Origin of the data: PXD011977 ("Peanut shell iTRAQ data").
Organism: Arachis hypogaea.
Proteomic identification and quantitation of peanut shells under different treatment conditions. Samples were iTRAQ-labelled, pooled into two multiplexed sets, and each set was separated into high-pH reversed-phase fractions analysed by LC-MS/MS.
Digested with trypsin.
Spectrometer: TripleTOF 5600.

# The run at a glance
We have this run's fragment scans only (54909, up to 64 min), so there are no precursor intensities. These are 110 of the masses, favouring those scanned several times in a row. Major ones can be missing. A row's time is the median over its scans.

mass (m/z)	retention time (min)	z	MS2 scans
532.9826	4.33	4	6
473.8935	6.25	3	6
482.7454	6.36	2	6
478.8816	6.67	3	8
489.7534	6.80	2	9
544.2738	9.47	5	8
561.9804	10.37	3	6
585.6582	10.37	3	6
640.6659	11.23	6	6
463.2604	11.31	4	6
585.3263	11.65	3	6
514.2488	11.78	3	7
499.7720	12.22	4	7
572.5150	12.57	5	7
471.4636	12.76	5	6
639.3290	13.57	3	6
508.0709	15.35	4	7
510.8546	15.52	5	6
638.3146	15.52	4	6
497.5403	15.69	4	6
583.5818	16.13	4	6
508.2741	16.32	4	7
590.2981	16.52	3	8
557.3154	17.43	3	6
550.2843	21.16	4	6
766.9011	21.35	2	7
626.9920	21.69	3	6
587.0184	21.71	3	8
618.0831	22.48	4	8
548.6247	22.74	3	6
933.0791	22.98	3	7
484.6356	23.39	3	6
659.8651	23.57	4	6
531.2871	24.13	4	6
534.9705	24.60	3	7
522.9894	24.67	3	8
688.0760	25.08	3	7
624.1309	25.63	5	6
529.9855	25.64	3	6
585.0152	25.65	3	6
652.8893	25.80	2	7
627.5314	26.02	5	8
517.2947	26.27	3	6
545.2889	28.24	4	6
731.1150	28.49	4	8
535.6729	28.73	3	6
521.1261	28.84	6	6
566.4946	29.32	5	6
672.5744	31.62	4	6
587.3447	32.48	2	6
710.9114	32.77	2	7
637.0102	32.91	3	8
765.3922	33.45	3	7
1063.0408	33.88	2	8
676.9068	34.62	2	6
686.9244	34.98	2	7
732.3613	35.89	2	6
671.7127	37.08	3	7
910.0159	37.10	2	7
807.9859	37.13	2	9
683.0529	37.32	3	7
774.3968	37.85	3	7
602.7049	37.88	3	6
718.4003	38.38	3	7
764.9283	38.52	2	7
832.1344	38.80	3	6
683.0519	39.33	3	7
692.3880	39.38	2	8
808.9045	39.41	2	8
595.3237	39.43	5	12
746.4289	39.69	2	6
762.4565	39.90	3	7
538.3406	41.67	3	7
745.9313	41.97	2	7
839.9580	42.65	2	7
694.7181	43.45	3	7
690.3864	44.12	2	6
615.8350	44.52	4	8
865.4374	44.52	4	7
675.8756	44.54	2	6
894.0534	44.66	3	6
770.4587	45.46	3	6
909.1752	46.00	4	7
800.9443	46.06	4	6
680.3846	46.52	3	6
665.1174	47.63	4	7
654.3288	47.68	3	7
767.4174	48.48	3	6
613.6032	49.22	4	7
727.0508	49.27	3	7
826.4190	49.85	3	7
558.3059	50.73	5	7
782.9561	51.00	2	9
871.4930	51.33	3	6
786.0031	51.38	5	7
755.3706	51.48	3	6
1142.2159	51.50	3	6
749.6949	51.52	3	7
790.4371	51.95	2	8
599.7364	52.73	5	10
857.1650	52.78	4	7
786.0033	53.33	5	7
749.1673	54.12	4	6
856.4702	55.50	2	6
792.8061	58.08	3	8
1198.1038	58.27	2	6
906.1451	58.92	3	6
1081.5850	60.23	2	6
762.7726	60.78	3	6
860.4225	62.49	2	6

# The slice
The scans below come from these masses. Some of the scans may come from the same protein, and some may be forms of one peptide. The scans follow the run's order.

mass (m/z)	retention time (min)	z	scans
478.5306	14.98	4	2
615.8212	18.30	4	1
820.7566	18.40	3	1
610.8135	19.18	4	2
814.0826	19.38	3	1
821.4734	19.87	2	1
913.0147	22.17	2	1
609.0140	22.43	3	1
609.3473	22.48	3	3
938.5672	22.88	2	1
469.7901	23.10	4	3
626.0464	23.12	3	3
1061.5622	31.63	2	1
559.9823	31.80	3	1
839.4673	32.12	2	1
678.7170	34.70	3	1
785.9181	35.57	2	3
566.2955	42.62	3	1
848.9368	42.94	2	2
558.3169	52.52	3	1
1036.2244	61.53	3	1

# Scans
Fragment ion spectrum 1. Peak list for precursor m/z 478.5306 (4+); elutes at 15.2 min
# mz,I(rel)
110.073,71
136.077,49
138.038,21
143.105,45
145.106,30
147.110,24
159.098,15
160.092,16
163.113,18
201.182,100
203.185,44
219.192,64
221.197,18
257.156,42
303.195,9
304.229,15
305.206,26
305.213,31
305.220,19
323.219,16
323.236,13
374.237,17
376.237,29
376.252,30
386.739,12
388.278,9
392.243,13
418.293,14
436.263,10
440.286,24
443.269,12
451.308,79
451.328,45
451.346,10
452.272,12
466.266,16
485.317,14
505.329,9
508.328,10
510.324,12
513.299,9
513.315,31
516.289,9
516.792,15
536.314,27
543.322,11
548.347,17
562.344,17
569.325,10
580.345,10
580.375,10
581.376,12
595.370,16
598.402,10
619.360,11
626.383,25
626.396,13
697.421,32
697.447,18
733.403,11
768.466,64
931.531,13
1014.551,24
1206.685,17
Ion assignments: 376.252 -> b1; 513.315 -> b2; 257.156 -> b2++; 626.396 -> b3; 697.421 -> b4; 768.466 -> b5; 931.531 -> b6; 466.266 -> b6++; 516.792 -> b7++; 562.344 -> y2-H2O; 1014.551 -> b7-H2O; 485.317 -> a2; 598.402 -> a3; 110.073 -> imm(H); 136.077 -> imm(Y); 305.213 -> intact tag
Leading candidate: [iTRAQ8plex]-AHLAAYTPSIEK[iTRAQ8plex] at M+2
Conf.: probable
Source protein: Exocyst complex component Sec8 (Ahy_B09g098885, A0A444XSD6)

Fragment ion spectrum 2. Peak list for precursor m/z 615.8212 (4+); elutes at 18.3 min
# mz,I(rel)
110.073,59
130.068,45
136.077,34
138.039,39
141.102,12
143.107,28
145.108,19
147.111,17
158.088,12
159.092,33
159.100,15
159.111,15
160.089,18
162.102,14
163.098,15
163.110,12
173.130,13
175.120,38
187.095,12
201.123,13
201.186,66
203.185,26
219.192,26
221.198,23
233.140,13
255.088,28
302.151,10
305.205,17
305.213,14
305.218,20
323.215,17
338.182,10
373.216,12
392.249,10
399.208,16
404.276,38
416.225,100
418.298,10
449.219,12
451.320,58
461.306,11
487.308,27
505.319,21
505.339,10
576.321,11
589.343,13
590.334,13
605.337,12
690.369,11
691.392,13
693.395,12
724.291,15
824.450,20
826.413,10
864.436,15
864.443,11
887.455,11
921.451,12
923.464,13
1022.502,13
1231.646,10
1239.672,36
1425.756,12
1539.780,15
Ion assignments: 175.120 -> y1; 160.089 -> y3++; 416.225 -> y4; 1425.756 -> y14; 1539.780 -> y15; 404.276 -> b1; 505.319 -> b2; 691.392 -> b3; 302.151 -> y3-NH3; 864.436 -> y8-NH3; 921.451 -> y9-NH3; 1022.502 -> y10-NH3; 826.413 -> y16-NH3++; 487.308 -> b2-H2O; 159.092 -> imm(W); 305.213 -> intact tag
Leading candidate: [iTRAQ8plex]-VTWTENSVTVTGPPRDPSGR
Conf.: probable
Source protein: 3-phosphoshikimate 1-carboxyvinyltransferase (Ahy_A02g006334, A0A445E9D3)

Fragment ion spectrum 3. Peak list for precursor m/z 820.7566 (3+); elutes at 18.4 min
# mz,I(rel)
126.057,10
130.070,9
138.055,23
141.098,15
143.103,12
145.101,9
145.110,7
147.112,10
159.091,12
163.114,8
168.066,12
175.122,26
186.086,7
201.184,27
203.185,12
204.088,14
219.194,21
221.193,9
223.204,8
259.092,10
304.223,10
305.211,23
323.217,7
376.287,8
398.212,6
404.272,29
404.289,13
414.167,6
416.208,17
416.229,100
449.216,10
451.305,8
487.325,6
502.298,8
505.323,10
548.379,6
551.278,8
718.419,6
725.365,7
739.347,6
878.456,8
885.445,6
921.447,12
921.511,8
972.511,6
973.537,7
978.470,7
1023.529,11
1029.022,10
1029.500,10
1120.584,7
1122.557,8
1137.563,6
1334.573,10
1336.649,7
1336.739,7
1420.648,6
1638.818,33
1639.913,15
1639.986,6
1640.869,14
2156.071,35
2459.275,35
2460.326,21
Same neutral mass as scan 2, at another charge and at about the same time. Recurring here: scan 2's b2, y1 and y4.
Ion assignments: 175.122 -> y1; 416.229 -> y4; 885.445 -> y17++; 978.470 -> y18++; 1029.022 -> y19++; 404.289 -> b1; 505.323 -> b2; 921.511 -> b5; 1122.557 -> b7; 398.212 -> y4-H2O; 921.447 -> y9-NH3; 1120.584 -> y11-H2O; 487.325 -> b2-H2O; 376.287 -> a1; 159.091 -> imm(W)
Leading candidate: [iTRAQ8plex]-VTWTENSVTVTGPPRDPSGR
Conf.: probable
Source protein: 3-phosphoshikimate 1-carboxyvinyltransferase (Ahy_A02g006334, A0A445E9D3)

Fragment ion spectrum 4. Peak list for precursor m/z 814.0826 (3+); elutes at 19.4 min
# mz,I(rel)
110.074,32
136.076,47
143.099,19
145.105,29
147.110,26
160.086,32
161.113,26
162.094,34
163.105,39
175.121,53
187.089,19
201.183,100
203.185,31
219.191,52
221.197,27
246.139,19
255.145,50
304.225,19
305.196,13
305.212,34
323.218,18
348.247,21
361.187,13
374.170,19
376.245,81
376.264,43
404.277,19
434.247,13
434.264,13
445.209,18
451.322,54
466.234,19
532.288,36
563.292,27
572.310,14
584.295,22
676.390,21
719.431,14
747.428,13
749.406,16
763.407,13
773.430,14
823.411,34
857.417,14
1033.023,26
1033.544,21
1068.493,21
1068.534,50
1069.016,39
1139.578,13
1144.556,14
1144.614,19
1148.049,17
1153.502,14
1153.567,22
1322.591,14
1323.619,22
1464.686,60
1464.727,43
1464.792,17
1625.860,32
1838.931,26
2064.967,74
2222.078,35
Ion assignments: 175.121 -> y1; 532.288 -> y4; 823.411 -> y6; 1464.727 -> y13; 1838.931 -> y16; 1033.023 -> y18++; 376.245 -> b1; 749.406 -> b4; 255.145 -> y2-NH3; 374.170 -> internal PEF; 445.209 -> internal PEFA; 136.076 -> imm(Y); 305.212 -> intact tag
Leading candidate: [iTRAQ8plex]-APEFARPTIGGSEQYPYPR
Conf.: probable
Source protein: Lipoxygenase (Ahy_A09g045390, A0A445BMA0)

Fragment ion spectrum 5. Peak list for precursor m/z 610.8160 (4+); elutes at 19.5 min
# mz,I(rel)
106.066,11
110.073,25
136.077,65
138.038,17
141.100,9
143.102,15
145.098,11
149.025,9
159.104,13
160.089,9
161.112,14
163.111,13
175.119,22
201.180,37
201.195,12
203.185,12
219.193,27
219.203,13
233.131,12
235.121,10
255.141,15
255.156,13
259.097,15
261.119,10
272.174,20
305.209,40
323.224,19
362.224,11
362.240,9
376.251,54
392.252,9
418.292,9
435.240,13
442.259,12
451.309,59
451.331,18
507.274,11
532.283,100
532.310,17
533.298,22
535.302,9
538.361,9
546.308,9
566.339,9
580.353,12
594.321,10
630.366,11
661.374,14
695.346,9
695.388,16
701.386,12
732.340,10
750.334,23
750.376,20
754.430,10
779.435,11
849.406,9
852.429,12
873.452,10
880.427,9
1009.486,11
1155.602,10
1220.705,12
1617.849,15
The same neutral mass as scan 4, at another charge and at about the same time. Recurring here: that scan's b1, y1 and y4.
Ion assignments: 175.119 -> y1; 272.174 -> y2; 435.240 -> y3; 532.283 -> y4; 695.346 -> y5; 376.251 -> b1; 701.386 -> b11++; 1617.849 -> b13; 873.452 -> b14++; 255.141 -> y2-NH3; 136.077 -> imm(Y)
Leading candidate: [iTRAQ8plex]-APEFARPTIGGSEQYPYPR
Conf.: probable
Source protein: Lipoxygenase (Ahy_A09g045390, A0A445BMA0)

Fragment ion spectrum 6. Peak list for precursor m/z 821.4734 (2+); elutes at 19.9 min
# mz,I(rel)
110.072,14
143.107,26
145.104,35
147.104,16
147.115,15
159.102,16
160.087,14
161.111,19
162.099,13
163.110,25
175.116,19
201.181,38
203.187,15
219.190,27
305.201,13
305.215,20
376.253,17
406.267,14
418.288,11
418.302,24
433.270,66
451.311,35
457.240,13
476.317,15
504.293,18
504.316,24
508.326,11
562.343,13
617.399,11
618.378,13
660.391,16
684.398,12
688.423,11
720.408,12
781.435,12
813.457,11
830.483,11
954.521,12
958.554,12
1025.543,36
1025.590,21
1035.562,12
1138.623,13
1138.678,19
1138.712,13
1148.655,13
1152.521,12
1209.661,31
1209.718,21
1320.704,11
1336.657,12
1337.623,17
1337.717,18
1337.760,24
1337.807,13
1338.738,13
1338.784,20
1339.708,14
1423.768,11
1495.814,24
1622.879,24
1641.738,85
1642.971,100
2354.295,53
Ion assignments: 175.116 -> y1; 684.398 -> y6; 954.521 -> y9; 1025.590 -> y10; 1138.678 -> y11; 1209.718 -> y12; 433.270 -> b1; 504.316 -> b2; 617.399 -> b3; 688.423 -> b4; 958.554 -> b7; 1338.784 -> b11; 457.240 -> y4-NH3; 781.435 -> y7-NH3; 504.293 -> y10-H2O++; 476.317 -> a2
Leading candidate: [iTRAQ8plex]-QAIAGVNPIGIER
Conf.: confident
Source protein: Lipoxygenase (Ahy_A09g045390, A0A445BMA0)

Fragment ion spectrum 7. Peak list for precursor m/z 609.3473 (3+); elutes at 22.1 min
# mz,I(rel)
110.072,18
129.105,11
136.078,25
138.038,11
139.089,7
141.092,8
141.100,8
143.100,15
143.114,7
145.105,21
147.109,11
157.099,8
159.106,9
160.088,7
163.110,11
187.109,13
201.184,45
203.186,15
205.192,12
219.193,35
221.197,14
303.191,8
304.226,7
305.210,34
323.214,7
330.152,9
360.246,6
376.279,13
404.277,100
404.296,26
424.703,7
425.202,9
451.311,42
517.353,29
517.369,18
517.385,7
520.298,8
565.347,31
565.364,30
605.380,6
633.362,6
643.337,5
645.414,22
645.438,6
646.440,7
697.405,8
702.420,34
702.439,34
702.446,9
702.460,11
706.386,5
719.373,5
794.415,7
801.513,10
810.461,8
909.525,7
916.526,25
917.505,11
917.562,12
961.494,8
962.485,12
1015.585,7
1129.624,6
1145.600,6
Ion assignments: 451.311 -> y1; 565.364 -> y2; 909.525 -> y5; 404.277 -> b1; 517.369 -> b2; 645.414 -> b3; 702.446 -> b4; 801.513 -> b5; 916.526 -> b6; 376.279 -> a1; 305.210 -> intact tag
Leading candidate: [iTRAQ8plex]-VLQGVDVNMNK[iTRAQ8plex] at M+1
Conf.: confident
Source protein: 3-phosphoshikimate 1-carboxyvinyltransferase (Ahy_A02g006334, A0A445E9D3)

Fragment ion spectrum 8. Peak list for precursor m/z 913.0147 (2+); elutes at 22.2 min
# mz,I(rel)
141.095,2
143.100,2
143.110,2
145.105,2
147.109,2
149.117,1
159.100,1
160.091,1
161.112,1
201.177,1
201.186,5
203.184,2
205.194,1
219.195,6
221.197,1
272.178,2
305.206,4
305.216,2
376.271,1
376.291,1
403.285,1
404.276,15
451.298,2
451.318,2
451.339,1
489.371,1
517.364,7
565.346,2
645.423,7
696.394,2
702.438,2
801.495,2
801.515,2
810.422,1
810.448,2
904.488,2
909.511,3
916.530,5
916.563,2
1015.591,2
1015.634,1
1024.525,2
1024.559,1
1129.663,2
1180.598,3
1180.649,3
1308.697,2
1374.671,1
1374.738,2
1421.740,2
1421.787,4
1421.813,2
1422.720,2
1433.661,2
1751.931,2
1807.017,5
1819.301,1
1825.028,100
Ion assignments: 451.318 -> y1; 696.394 -> y3; 810.448 -> y4; 909.511 -> y5; 1024.525 -> y6; 1180.649 -> y8; 1308.697 -> y9; 1421.787 -> y10; 404.276 -> b1; 517.364 -> b2; 645.423 -> b3; 702.438 -> b4; 801.515 -> b5; 916.530 -> b6; 1015.591 -> b7; 1129.663 -> b8; 1374.738 -> b10; 376.291 -> a1; 489.371 -> a2
Leading candidate: [iTRAQ8plex]-VLQGVDVNMNK[iTRAQ8plex]
Conf.: confident
Source protein: 3-phosphoshikimate 1-carboxyvinyltransferase (Ahy_A02g006334, A0A445E9D3)

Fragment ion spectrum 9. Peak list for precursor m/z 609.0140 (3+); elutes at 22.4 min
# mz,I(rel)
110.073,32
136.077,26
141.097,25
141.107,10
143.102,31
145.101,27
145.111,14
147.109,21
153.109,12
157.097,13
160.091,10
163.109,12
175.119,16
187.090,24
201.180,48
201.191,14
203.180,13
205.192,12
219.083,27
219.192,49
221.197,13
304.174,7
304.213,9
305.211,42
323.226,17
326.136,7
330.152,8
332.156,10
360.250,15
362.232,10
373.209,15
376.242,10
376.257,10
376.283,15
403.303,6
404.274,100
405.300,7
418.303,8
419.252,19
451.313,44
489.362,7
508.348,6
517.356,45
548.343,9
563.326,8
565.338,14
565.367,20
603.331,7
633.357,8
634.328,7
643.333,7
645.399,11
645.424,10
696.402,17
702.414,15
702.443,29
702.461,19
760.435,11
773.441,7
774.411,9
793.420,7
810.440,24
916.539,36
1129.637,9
Same neutral mass as scan 8, at another charge and at about the same time. Recurring here: scan 8's b1, b2, b3, b4, b6, y1, y3 and y4.
Ion assignments: 451.313 -> y1; 565.367 -> y2; 696.402 -> y3; 810.440 -> y4; 404.274 -> b1; 517.356 -> b2; 645.424 -> b3; 702.443 -> b4; 916.539 -> b6; 1129.637 -> b8; 548.343 -> y2-NH3; 793.420 -> y4-NH3; 376.283 -> a1; 489.362 -> a2; 305.211 -> intact tag
Leading candidate: [iTRAQ8plex]-VLQGVDVNMNK[iTRAQ8plex]
Conf.: confident
Source protein: 3-phosphoshikimate 1-carboxyvinyltransferase (Ahy_A02g006334, A0A445E9D3)

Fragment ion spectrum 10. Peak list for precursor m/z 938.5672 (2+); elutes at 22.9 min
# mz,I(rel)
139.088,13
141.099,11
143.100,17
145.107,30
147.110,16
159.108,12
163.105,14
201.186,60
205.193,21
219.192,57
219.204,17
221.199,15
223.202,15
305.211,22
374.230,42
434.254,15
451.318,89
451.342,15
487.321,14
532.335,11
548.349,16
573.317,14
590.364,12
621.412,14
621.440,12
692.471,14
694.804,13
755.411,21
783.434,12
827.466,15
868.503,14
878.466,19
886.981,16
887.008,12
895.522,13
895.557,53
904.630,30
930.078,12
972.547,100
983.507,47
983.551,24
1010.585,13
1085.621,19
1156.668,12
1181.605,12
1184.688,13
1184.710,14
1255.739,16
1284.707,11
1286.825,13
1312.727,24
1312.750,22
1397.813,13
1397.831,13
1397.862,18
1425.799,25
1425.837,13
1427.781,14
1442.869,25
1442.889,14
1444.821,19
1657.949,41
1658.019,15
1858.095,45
Ion assignments: 451.318 -> y1; 621.412 -> y3; 692.471 -> y4; 904.630 -> y6; 1442.889 -> y11; 434.254 -> b1; 590.364 -> b2; 972.547 -> b6; 1085.621 -> b7; 1184.688 -> b8; 1255.739 -> b9; 1312.750 -> b10; 1425.837 -> b11; 930.078 -> precursor-NH3++; 305.211 -> intact tag
Leading candidate: [iTRAQ8plex]-ERPIGDLVAGLK[iTRAQ8plex]
Conf.: confident
Source protein: 3-phosphoshikimate 1-carboxyvinyltransferase (Ahy_A02g006334, A0A445E9D3)

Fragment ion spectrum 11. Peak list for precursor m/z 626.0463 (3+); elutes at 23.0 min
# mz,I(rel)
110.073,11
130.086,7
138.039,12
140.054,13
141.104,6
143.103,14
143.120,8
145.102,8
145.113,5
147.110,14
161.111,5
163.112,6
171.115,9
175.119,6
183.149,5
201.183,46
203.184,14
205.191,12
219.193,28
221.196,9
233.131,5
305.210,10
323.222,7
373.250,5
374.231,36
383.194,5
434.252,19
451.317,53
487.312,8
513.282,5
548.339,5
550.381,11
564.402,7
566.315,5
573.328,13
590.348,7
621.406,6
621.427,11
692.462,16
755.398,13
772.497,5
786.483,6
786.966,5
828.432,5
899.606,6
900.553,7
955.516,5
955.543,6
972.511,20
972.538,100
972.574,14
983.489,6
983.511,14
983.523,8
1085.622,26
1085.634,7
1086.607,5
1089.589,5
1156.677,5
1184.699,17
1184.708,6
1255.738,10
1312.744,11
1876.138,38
Same neutral mass as scan 10, in a different charge state and at about the same time. The peaks in common include that scan's b6, b7, b8, b9, b10, y1, y3 and y4.
Ion assignments: 451.317 -> y1; 564.402 -> y2; 621.427 -> y3; 692.462 -> y4; 434.252 -> b1; 590.348 -> b2; 972.538 -> b6; 1085.622 -> b7; 1184.699 -> b8; 1255.738 -> b9; 1312.744 -> b10; 573.328 -> b2-NH3; 955.516 -> b6-NH3; 1876.138 -> precursor; 383.194 -> internal PIGD; 305.210 -> intact tag
Leading candidate: [iTRAQ8plex]-ERPIGDLVAGLK[iTRAQ8plex]
Conf.: confident
Source protein: 3-phosphoshikimate 1-carboxyvinyltransferase (Ahy_A02g006334, A0A445E9D3)

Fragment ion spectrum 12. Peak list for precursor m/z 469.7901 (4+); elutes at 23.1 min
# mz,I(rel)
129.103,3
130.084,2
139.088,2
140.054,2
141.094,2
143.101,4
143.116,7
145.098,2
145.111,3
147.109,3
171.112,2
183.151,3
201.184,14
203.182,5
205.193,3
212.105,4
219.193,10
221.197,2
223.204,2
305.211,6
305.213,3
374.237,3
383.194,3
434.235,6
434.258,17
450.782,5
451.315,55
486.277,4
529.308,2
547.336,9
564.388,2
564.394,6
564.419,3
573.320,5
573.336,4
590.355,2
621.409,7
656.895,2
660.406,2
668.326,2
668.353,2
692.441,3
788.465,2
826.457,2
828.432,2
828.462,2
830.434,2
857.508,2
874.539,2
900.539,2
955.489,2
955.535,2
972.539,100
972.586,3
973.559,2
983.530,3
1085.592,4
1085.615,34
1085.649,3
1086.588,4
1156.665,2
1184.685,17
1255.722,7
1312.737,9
Same neutral mass as scan 10, at another charge and at about the same time. Shared peaks include that scan's b2, b6, b7, b8, b9, b10, y1 and y3.
Ion assignments: 451.315 -> y1; 564.394 -> y2; 621.409 -> y3; 434.258 -> b1; 590.355 -> b2; 857.508 -> b5; 972.539 -> b6; 1085.615 -> b7; 1184.685 -> b8; 1255.722 -> b9; 1312.737 -> b10; 573.336 -> b2-NH3; 955.489 -> b6-NH3; 143.116 -> internal IG-CO; 171.112 -> internal IG; 305.211 -> intact tag
Leading candidate: [iTRAQ8plex]-ERPIGDLVAGLK[iTRAQ8plex]
Conf.: confident
Source protein: 3-phosphoshikimate 1-carboxyvinyltransferase (Ahy_A02g006334, A0A445E9D3)

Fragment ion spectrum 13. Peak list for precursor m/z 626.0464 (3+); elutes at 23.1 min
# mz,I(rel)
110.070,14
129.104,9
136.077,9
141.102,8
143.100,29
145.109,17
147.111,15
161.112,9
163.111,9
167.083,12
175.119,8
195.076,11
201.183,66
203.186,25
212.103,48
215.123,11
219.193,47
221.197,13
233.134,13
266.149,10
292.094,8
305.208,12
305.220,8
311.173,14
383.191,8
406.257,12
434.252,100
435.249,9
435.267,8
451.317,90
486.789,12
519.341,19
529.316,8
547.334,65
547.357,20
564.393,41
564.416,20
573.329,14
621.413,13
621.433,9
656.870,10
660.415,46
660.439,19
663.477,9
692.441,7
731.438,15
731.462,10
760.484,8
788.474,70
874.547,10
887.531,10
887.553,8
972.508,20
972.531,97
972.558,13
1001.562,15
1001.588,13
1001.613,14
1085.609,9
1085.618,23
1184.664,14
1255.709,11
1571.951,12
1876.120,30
Ion assignments: 451.317 -> y1; 564.393 -> y2; 663.477 -> y3; 874.547 -> y5; 434.252 -> b1; 547.334 -> b2; 660.415 -> b3; 731.462 -> b4; 788.474 -> b5; 887.553 -> b6; 1001.588 -> b7; 760.484 -> y4-NH3; 529.316 -> b2-H2O; 406.257 -> a1; 519.341 -> a2; 305.208 -> intact tag
Leading candidate: [iTRAQ8plex]-EIIAGVNPNVIK[iTRAQ8plex] at M+1
Conf.: probable
Lower-ranked matches: [iTRAQ8plex]-ERPIGDLVAGLK[iTRAQ8plex] (unlikely)
Different peptides fit this precursor.
Source protein: a variant or close relative of Lipoxygenase (DS421_19g647410, A0A6B9V5K7)

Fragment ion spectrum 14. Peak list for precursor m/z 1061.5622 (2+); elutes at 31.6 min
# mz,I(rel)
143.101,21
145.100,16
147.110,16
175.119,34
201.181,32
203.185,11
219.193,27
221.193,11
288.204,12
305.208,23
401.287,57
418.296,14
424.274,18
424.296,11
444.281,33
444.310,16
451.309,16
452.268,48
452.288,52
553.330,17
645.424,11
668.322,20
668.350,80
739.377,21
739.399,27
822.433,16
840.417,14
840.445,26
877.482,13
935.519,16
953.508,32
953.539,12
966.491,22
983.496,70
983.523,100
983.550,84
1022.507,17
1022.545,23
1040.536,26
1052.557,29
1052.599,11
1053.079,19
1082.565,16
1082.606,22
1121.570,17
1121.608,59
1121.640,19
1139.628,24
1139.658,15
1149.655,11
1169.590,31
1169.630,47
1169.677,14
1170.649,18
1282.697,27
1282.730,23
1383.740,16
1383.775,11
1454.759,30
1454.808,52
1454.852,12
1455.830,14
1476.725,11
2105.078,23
Ion assignments: 175.119 -> y1; 288.204 -> y2; 401.287 -> y3; 983.523 -> y9; 1082.606 -> y10; 1169.630 -> y11; 1282.697 -> y12; 1383.775 -> y13; 1454.808 -> y14; 452.288 -> b1; 553.330 -> b2; 668.350 -> b3; 739.399 -> b4; 840.445 -> b5; 953.539 -> b6; 1040.536 -> b7; 1139.628 -> b8; 966.491 -> y9-NH3; 822.433 -> b5-H2O; 935.519 -> b6-H2O; 1022.545 -> b7-H2O; 1121.608 -> b8-H2O; 1052.557 -> precursor-H2O++; 1053.079 -> precursor-NH3++
Leading candidate: [iTRAQ8plex]-FTDATISVPNQGADLIR
Conf.: confident
Source protein: Exocyst complex component Sec8 (Ahy_B09g098885, A0A444XSD6)

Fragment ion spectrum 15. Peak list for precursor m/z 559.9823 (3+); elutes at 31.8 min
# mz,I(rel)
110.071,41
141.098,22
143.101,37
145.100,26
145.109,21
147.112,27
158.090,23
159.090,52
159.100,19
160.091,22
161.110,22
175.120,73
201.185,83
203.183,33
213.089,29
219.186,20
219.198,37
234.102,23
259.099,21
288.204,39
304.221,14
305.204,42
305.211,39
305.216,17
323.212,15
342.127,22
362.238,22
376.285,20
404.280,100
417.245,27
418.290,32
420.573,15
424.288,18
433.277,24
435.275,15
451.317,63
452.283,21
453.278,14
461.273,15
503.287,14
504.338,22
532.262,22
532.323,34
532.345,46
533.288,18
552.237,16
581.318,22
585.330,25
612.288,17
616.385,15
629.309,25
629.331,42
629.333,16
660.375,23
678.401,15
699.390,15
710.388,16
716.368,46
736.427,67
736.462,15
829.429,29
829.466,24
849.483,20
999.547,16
Ion assignments: 175.120 -> y1; 288.204 -> y2; 417.245 -> y3; 532.262 -> y4; 629.331 -> y5; 716.368 -> y6; 829.429 -> y7; 999.547 -> y9; 404.280 -> b1; 532.345 -> b2; 736.427 -> b4; 158.090 -> y1-NH3; 612.288 -> y5-NH3; 376.285 -> a1; 504.338 -> a2; 342.127 -> internal PDE; 305.211 -> intact tag
Leading candidate: [iTRAQ8plex]-VQFGIISPDEIR
Conf.: possible
Lower-ranked matches: [iTRAQ8plex]-VQFGILSPDEIR (possible)
Mass alone cannot separate the I and L versions.
Source protein: DNA-directed RNA polymerase subunit (Ahy_Scaffold1g107163, A0A444WUU3)

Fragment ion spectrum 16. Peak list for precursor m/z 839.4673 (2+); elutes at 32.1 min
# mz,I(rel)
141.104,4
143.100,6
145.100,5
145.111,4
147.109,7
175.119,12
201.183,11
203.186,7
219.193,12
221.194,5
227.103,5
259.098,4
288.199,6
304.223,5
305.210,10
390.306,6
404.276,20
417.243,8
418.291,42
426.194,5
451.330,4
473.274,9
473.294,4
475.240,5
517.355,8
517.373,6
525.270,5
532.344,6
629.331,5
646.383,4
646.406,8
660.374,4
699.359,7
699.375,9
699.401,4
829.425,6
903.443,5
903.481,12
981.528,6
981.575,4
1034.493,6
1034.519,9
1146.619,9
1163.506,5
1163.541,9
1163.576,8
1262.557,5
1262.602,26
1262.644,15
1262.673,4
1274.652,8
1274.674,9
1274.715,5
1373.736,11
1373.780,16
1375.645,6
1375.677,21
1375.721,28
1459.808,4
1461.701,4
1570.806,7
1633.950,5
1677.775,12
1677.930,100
Ion assignments: 175.119 -> y1; 288.199 -> y2; 417.243 -> y3; 629.331 -> y5; 829.425 -> y7; 1146.619 -> y10; 1274.674 -> y11; 404.276 -> b1; 532.344 -> b2; 981.528 -> y9-H2O; 1373.736 -> b10-NH3; 305.210 -> intact tag
Leading candidate: [iTRAQ8plex]-VQFGIISPDEIR
Conf.: possible
Lower-ranked matches: [iTRAQ8plex]-VQFGILSPDEIR (possible)
Mass alone cannot separate the I and L versions.
Source protein: DNA-directed RNA polymerase subunit (Ahy_Scaffold1g107163, A0A444WUU3)

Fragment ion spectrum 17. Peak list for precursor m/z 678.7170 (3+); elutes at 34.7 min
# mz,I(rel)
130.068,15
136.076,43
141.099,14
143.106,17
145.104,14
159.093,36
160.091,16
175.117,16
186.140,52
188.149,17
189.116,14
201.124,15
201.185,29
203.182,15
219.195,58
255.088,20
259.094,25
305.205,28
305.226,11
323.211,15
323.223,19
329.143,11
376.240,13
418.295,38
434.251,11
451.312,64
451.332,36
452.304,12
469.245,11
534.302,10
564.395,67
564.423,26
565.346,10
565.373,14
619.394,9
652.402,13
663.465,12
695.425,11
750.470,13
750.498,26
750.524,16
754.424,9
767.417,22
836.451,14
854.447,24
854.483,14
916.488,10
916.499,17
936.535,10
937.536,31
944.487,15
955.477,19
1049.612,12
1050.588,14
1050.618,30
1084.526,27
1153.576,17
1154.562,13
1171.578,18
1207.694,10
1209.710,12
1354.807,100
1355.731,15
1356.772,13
Ion assignments: 451.312 -> y1; 564.395 -> y2; 663.465 -> y3; 750.498 -> y4; 418.295 -> b1; 565.373 -> b2; 652.402 -> b3; 767.417 -> b4; 854.447 -> b5; 955.477 -> b6; 1084.526 -> b7; 1171.578 -> b8; 836.451 -> b5-H2O; 1153.576 -> b8-H2O
Leading candidate: [iTRAQ8plex]-LFSDSTESISVLK[iTRAQ8plex]
Conf.: confident
Source protein: Exocyst complex component Sec8 (Ahy_B09g098885, A0A444XSD6)

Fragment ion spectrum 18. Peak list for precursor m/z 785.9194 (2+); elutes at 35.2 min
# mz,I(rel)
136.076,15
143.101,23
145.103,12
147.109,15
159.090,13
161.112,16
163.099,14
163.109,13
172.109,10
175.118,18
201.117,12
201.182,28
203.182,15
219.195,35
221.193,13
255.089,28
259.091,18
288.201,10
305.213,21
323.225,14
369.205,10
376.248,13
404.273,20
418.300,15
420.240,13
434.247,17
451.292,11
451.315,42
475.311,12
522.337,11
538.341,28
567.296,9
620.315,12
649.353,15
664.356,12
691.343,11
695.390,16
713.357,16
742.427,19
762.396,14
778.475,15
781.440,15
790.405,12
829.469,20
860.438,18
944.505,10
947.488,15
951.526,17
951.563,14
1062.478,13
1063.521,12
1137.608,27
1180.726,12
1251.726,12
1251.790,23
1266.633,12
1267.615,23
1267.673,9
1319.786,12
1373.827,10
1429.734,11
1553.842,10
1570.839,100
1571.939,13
Ion assignments: 175.118 -> y1; 288.201 -> y2; 781.440 -> y6; 951.526 -> y8; 1137.608 -> y10; 434.247 -> b1; 620.315 -> b3; 691.343 -> b4; 790.405 -> b5; 1266.633 -> b9-NH3; 1570.839 -> precursor
Leading candidate: [iTRAQ8plex]-EADAVFAFQLR
Conf.: probable
Source protein: sulfate adenylyltransferase (Ahy_A04g017428, A0A445DB21)

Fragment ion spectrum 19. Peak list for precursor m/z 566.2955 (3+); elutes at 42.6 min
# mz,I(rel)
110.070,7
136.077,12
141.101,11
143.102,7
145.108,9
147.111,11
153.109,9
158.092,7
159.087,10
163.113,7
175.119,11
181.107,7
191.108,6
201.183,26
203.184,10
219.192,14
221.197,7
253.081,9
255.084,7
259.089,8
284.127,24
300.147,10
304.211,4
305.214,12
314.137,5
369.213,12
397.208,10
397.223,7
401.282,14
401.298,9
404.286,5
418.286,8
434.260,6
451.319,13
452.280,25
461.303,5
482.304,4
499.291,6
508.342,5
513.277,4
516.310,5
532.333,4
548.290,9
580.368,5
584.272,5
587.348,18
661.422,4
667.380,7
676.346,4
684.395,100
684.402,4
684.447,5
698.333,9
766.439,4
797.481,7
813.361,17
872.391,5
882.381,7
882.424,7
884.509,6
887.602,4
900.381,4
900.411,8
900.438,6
Ion assignments: 175.119 -> y1; 401.282 -> y3; 516.310 -> y4; 587.348 -> y5; 684.402 -> y6; 797.481 -> y7; 884.509 -> y8; 452.280 -> b1; 698.333 -> b3; 813.361 -> b4; 900.411 -> b5; 158.092 -> y1-NH3; 499.291 -> y4-NH3; 667.380 -> y6-NH3; 882.381 -> b5-H2O; 369.213 -> internal SLPA; 397.208 -> internal LPAD
Leading candidate: [iTRAQ8plex]-FDMDSLPADLIR
Conf.: confident
Source protein: Lipoxygenase (Ahy_A09g045390, A0A445BMA0)

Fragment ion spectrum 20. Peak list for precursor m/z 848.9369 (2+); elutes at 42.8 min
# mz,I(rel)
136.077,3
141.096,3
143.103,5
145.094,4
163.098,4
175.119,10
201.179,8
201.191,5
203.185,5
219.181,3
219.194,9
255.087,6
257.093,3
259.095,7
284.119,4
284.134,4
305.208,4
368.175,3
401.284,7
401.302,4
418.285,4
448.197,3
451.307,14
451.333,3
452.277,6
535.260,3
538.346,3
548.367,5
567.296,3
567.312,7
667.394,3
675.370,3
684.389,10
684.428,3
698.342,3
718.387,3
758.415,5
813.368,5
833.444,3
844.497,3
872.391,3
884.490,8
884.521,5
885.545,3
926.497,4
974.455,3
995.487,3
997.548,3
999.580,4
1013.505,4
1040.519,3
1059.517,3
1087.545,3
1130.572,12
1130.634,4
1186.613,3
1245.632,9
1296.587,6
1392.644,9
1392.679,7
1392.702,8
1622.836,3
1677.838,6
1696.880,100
The same neutral mass as scan 19, at another charge and at about the same time. Recurring here: scan 19's b1, b3, b4, y1, y3, y6 and y8.
Ion assignments: 175.119 -> y1; 401.284 -> y3; 684.389 -> y6; 884.521 -> y8; 1130.572 -> y10; 1245.632 -> y11; 452.277 -> b1; 567.312 -> b2; 698.342 -> b3; 813.368 -> b4; 1013.505 -> b6; 1296.587 -> b9; 995.487 -> b6-H2O; 1696.880 -> precursor; 305.208 -> intact tag
Leading candidate: [iTRAQ8plex]-FDMDSLPADLIR
Conf.: confident
Source protein: Lipoxygenase (Ahy_A09g045390, A0A445BMA0)

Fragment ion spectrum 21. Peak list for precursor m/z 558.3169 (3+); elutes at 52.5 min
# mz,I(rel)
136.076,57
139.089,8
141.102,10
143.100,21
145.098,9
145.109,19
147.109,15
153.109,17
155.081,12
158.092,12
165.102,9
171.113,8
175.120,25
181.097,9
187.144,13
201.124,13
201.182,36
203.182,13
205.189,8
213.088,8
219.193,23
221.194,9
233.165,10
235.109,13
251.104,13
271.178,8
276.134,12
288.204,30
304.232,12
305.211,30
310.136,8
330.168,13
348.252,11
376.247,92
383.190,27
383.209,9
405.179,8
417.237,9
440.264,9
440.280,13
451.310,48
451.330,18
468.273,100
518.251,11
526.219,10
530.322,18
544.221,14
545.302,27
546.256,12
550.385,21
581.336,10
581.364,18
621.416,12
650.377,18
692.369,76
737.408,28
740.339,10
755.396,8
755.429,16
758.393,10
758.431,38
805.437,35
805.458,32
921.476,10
Ion assignments: 175.120 -> y1; 288.204 -> y2; 417.237 -> y3; 545.302 -> y4; 692.369 -> y5; 805.458 -> y6; 468.273 -> b1; 581.364 -> b2; 755.429 -> b4; 158.092 -> y1-NH3; 271.178 -> y2-NH3; 650.377 -> b3-H2O; 737.408 -> b4-H2O; 440.280 -> a1; 405.179 -> internal FQE; 136.076 -> imm(Y); 305.211 -> intact tag
Leading candidate: [iTRAQ8plex]-YLSSILFQELR
Conf.: confident
Source protein: Cysteine synthase (Ahy_B02g057294, A0A445ABL5)

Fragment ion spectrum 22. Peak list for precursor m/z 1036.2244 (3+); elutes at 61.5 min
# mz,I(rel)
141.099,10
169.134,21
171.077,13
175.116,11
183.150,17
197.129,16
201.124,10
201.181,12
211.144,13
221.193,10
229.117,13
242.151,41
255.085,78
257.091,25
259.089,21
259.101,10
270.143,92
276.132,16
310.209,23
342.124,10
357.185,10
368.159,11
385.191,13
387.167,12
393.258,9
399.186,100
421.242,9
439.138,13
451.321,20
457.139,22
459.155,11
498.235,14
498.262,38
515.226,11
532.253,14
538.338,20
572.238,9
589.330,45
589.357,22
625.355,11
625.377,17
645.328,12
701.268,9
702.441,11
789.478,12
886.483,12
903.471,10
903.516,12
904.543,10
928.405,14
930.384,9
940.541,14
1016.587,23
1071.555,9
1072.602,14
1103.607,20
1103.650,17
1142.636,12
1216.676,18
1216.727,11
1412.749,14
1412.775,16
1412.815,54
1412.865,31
Ion assignments: 175.116 -> y1; 589.357 -> y5; 702.441 -> y6; 903.516 -> y8; 1016.587 -> y9; 1103.607 -> y10; 1216.727 -> y11; 1412.815 -> y13; 1103.650 -> y21++; 171.077 -> b2; 270.143 -> b3; 399.186 -> b4; 498.262 -> b5; 645.328 -> b6; 886.483 -> y8-NH3; 242.151 -> a3; 532.253 -> internal FQQQ
Leading candidate: [Acetyl]-GAVEVFQQQPLVVDAAPVLSLNSLPLGFR
Conf.: confident
Source protein: NAC domain-containing protein (Ahy_B07g086781, A0A444YAM6)

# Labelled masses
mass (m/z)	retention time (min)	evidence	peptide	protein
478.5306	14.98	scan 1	[iTRAQ8plex]-AHLAAYTPSIEK[iTRAQ8plex] at M+2	Exocyst complex component Sec8 (A0A444XSD6)
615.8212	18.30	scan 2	[iTRAQ8plex]-VTWTENSVTVTGPPRDPSGR	3-phosphoshikimate 1-carboxyvinyltransferase (A0A445E9D3)
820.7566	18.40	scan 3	[iTRAQ8plex]-VTWTENSVTVTGPPRDPSGR	3-phosphoshikimate 1-carboxyvinyltransferase (A0A445E9D3)
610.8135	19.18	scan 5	[iTRAQ8plex]-APEFARPTIGGSEQYPYPR	Lipoxygenase (A0A445BMA0)
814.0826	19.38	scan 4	[iTRAQ8plex]-APEFARPTIGGSEQYPYPR	Lipoxygenase (A0A445BMA0)
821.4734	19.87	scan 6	[iTRAQ8plex]-QAIAGVNPIGIER	Lipoxygenase (A0A445BMA0)
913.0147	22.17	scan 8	[iTRAQ8plex]-VLQGVDVNMNK[iTRAQ8plex]	3-phosphoshikimate 1-carboxyvinyltransferase (A0A445E9D3)
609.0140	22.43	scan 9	[iTRAQ8plex]-VLQGVDVNMNK[iTRAQ8plex]	3-phosphoshikimate 1-carboxyvinyltransferase (A0A445E9D3)
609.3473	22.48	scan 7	[iTRAQ8plex]-VLQGVDVNMNK[iTRAQ8plex] at M+1	3-phosphoshikimate 1-carboxyvinyltransferase (A0A445E9D3)
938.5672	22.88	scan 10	[iTRAQ8plex]-ERPIGDLVAGLK[iTRAQ8plex]	3-phosphoshikimate 1-carboxyvinyltransferase (A0A445E9D3)
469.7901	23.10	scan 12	[iTRAQ8plex]-ERPIGDLVAGLK[iTRAQ8plex]	3-phosphoshikimate 1-carboxyvinyltransferase (A0A445E9D3)
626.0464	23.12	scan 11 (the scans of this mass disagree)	[iTRAQ8plex]-ERPIGDLVAGLK[iTRAQ8plex]	3-phosphoshikimate 1-carboxyvinyltransferase (A0A445E9D3)
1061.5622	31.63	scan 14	[iTRAQ8plex]-FTDATISVPNQGADLIR	Exocyst complex component Sec8 (A0A444XSD6)
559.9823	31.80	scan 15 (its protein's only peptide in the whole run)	[iTRAQ8plex]-VQFGIISPDEIR (I or L uncertain)	DNA-directed RNA polymerase subunit (A0A444WUU3) (rests on one peptide)
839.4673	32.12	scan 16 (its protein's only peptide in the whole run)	[iTRAQ8plex]-VQFGIISPDEIR (I or L uncertain)	DNA-directed RNA polymerase subunit (A0A444WUU3) (rests on one peptide)
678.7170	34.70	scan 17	[iTRAQ8plex]-LFSDSTESISVLK[iTRAQ8plex]	Exocyst complex component Sec8 (A0A444XSD6)
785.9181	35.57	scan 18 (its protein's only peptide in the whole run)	[iTRAQ8plex]-EADAVFAFQLR	sulfate adenylyltransferase (A0A445DB21) (rests on one peptide)
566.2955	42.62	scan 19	[iTRAQ8plex]-FDMDSLPADLIR	Lipoxygenase (A0A445BMA0)
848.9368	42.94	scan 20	[iTRAQ8plex]-FDMDSLPADLIR	Lipoxygenase (A0A445BMA0)
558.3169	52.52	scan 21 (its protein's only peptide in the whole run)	[iTRAQ8plex]-YLSSILFQELR	Cysteine synthase (A0A445ABL5) (rests on one peptide)
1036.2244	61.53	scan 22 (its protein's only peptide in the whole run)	[Acetyl]-GAVEVFQQQPLVVDAAPVLSLNSLPLGFR	NAC domain-containing protein (A0A444YAM6) (rests on one peptide)

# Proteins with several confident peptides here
- Scans 1, 14 and 17: 3 peptides of Exocyst complex component Sec8 (Ahy_B09g098885, A0A444XSD6). These scans cover residues 89-101, 557-573 and 670-681 of its 1050 residues.
- Scans 2, 3, 7, 8, 9, 10, 11 and 12: 3 peptides of 3-phosphoshikimate 1-carboxyvinyltransferase (Ahy_A02g006334, A0A445E9D3). These scans cover residues 212-223, 379-398 and 400-410 of its 526 residues.
- Scans 4, 5, 6, 19 and 20: 3 peptides of Lipoxygenase (Ahy_A09g045390, A0A445BMA0). These scans cover residues 289-307, 444-456 and 672-683 of its 935 residues.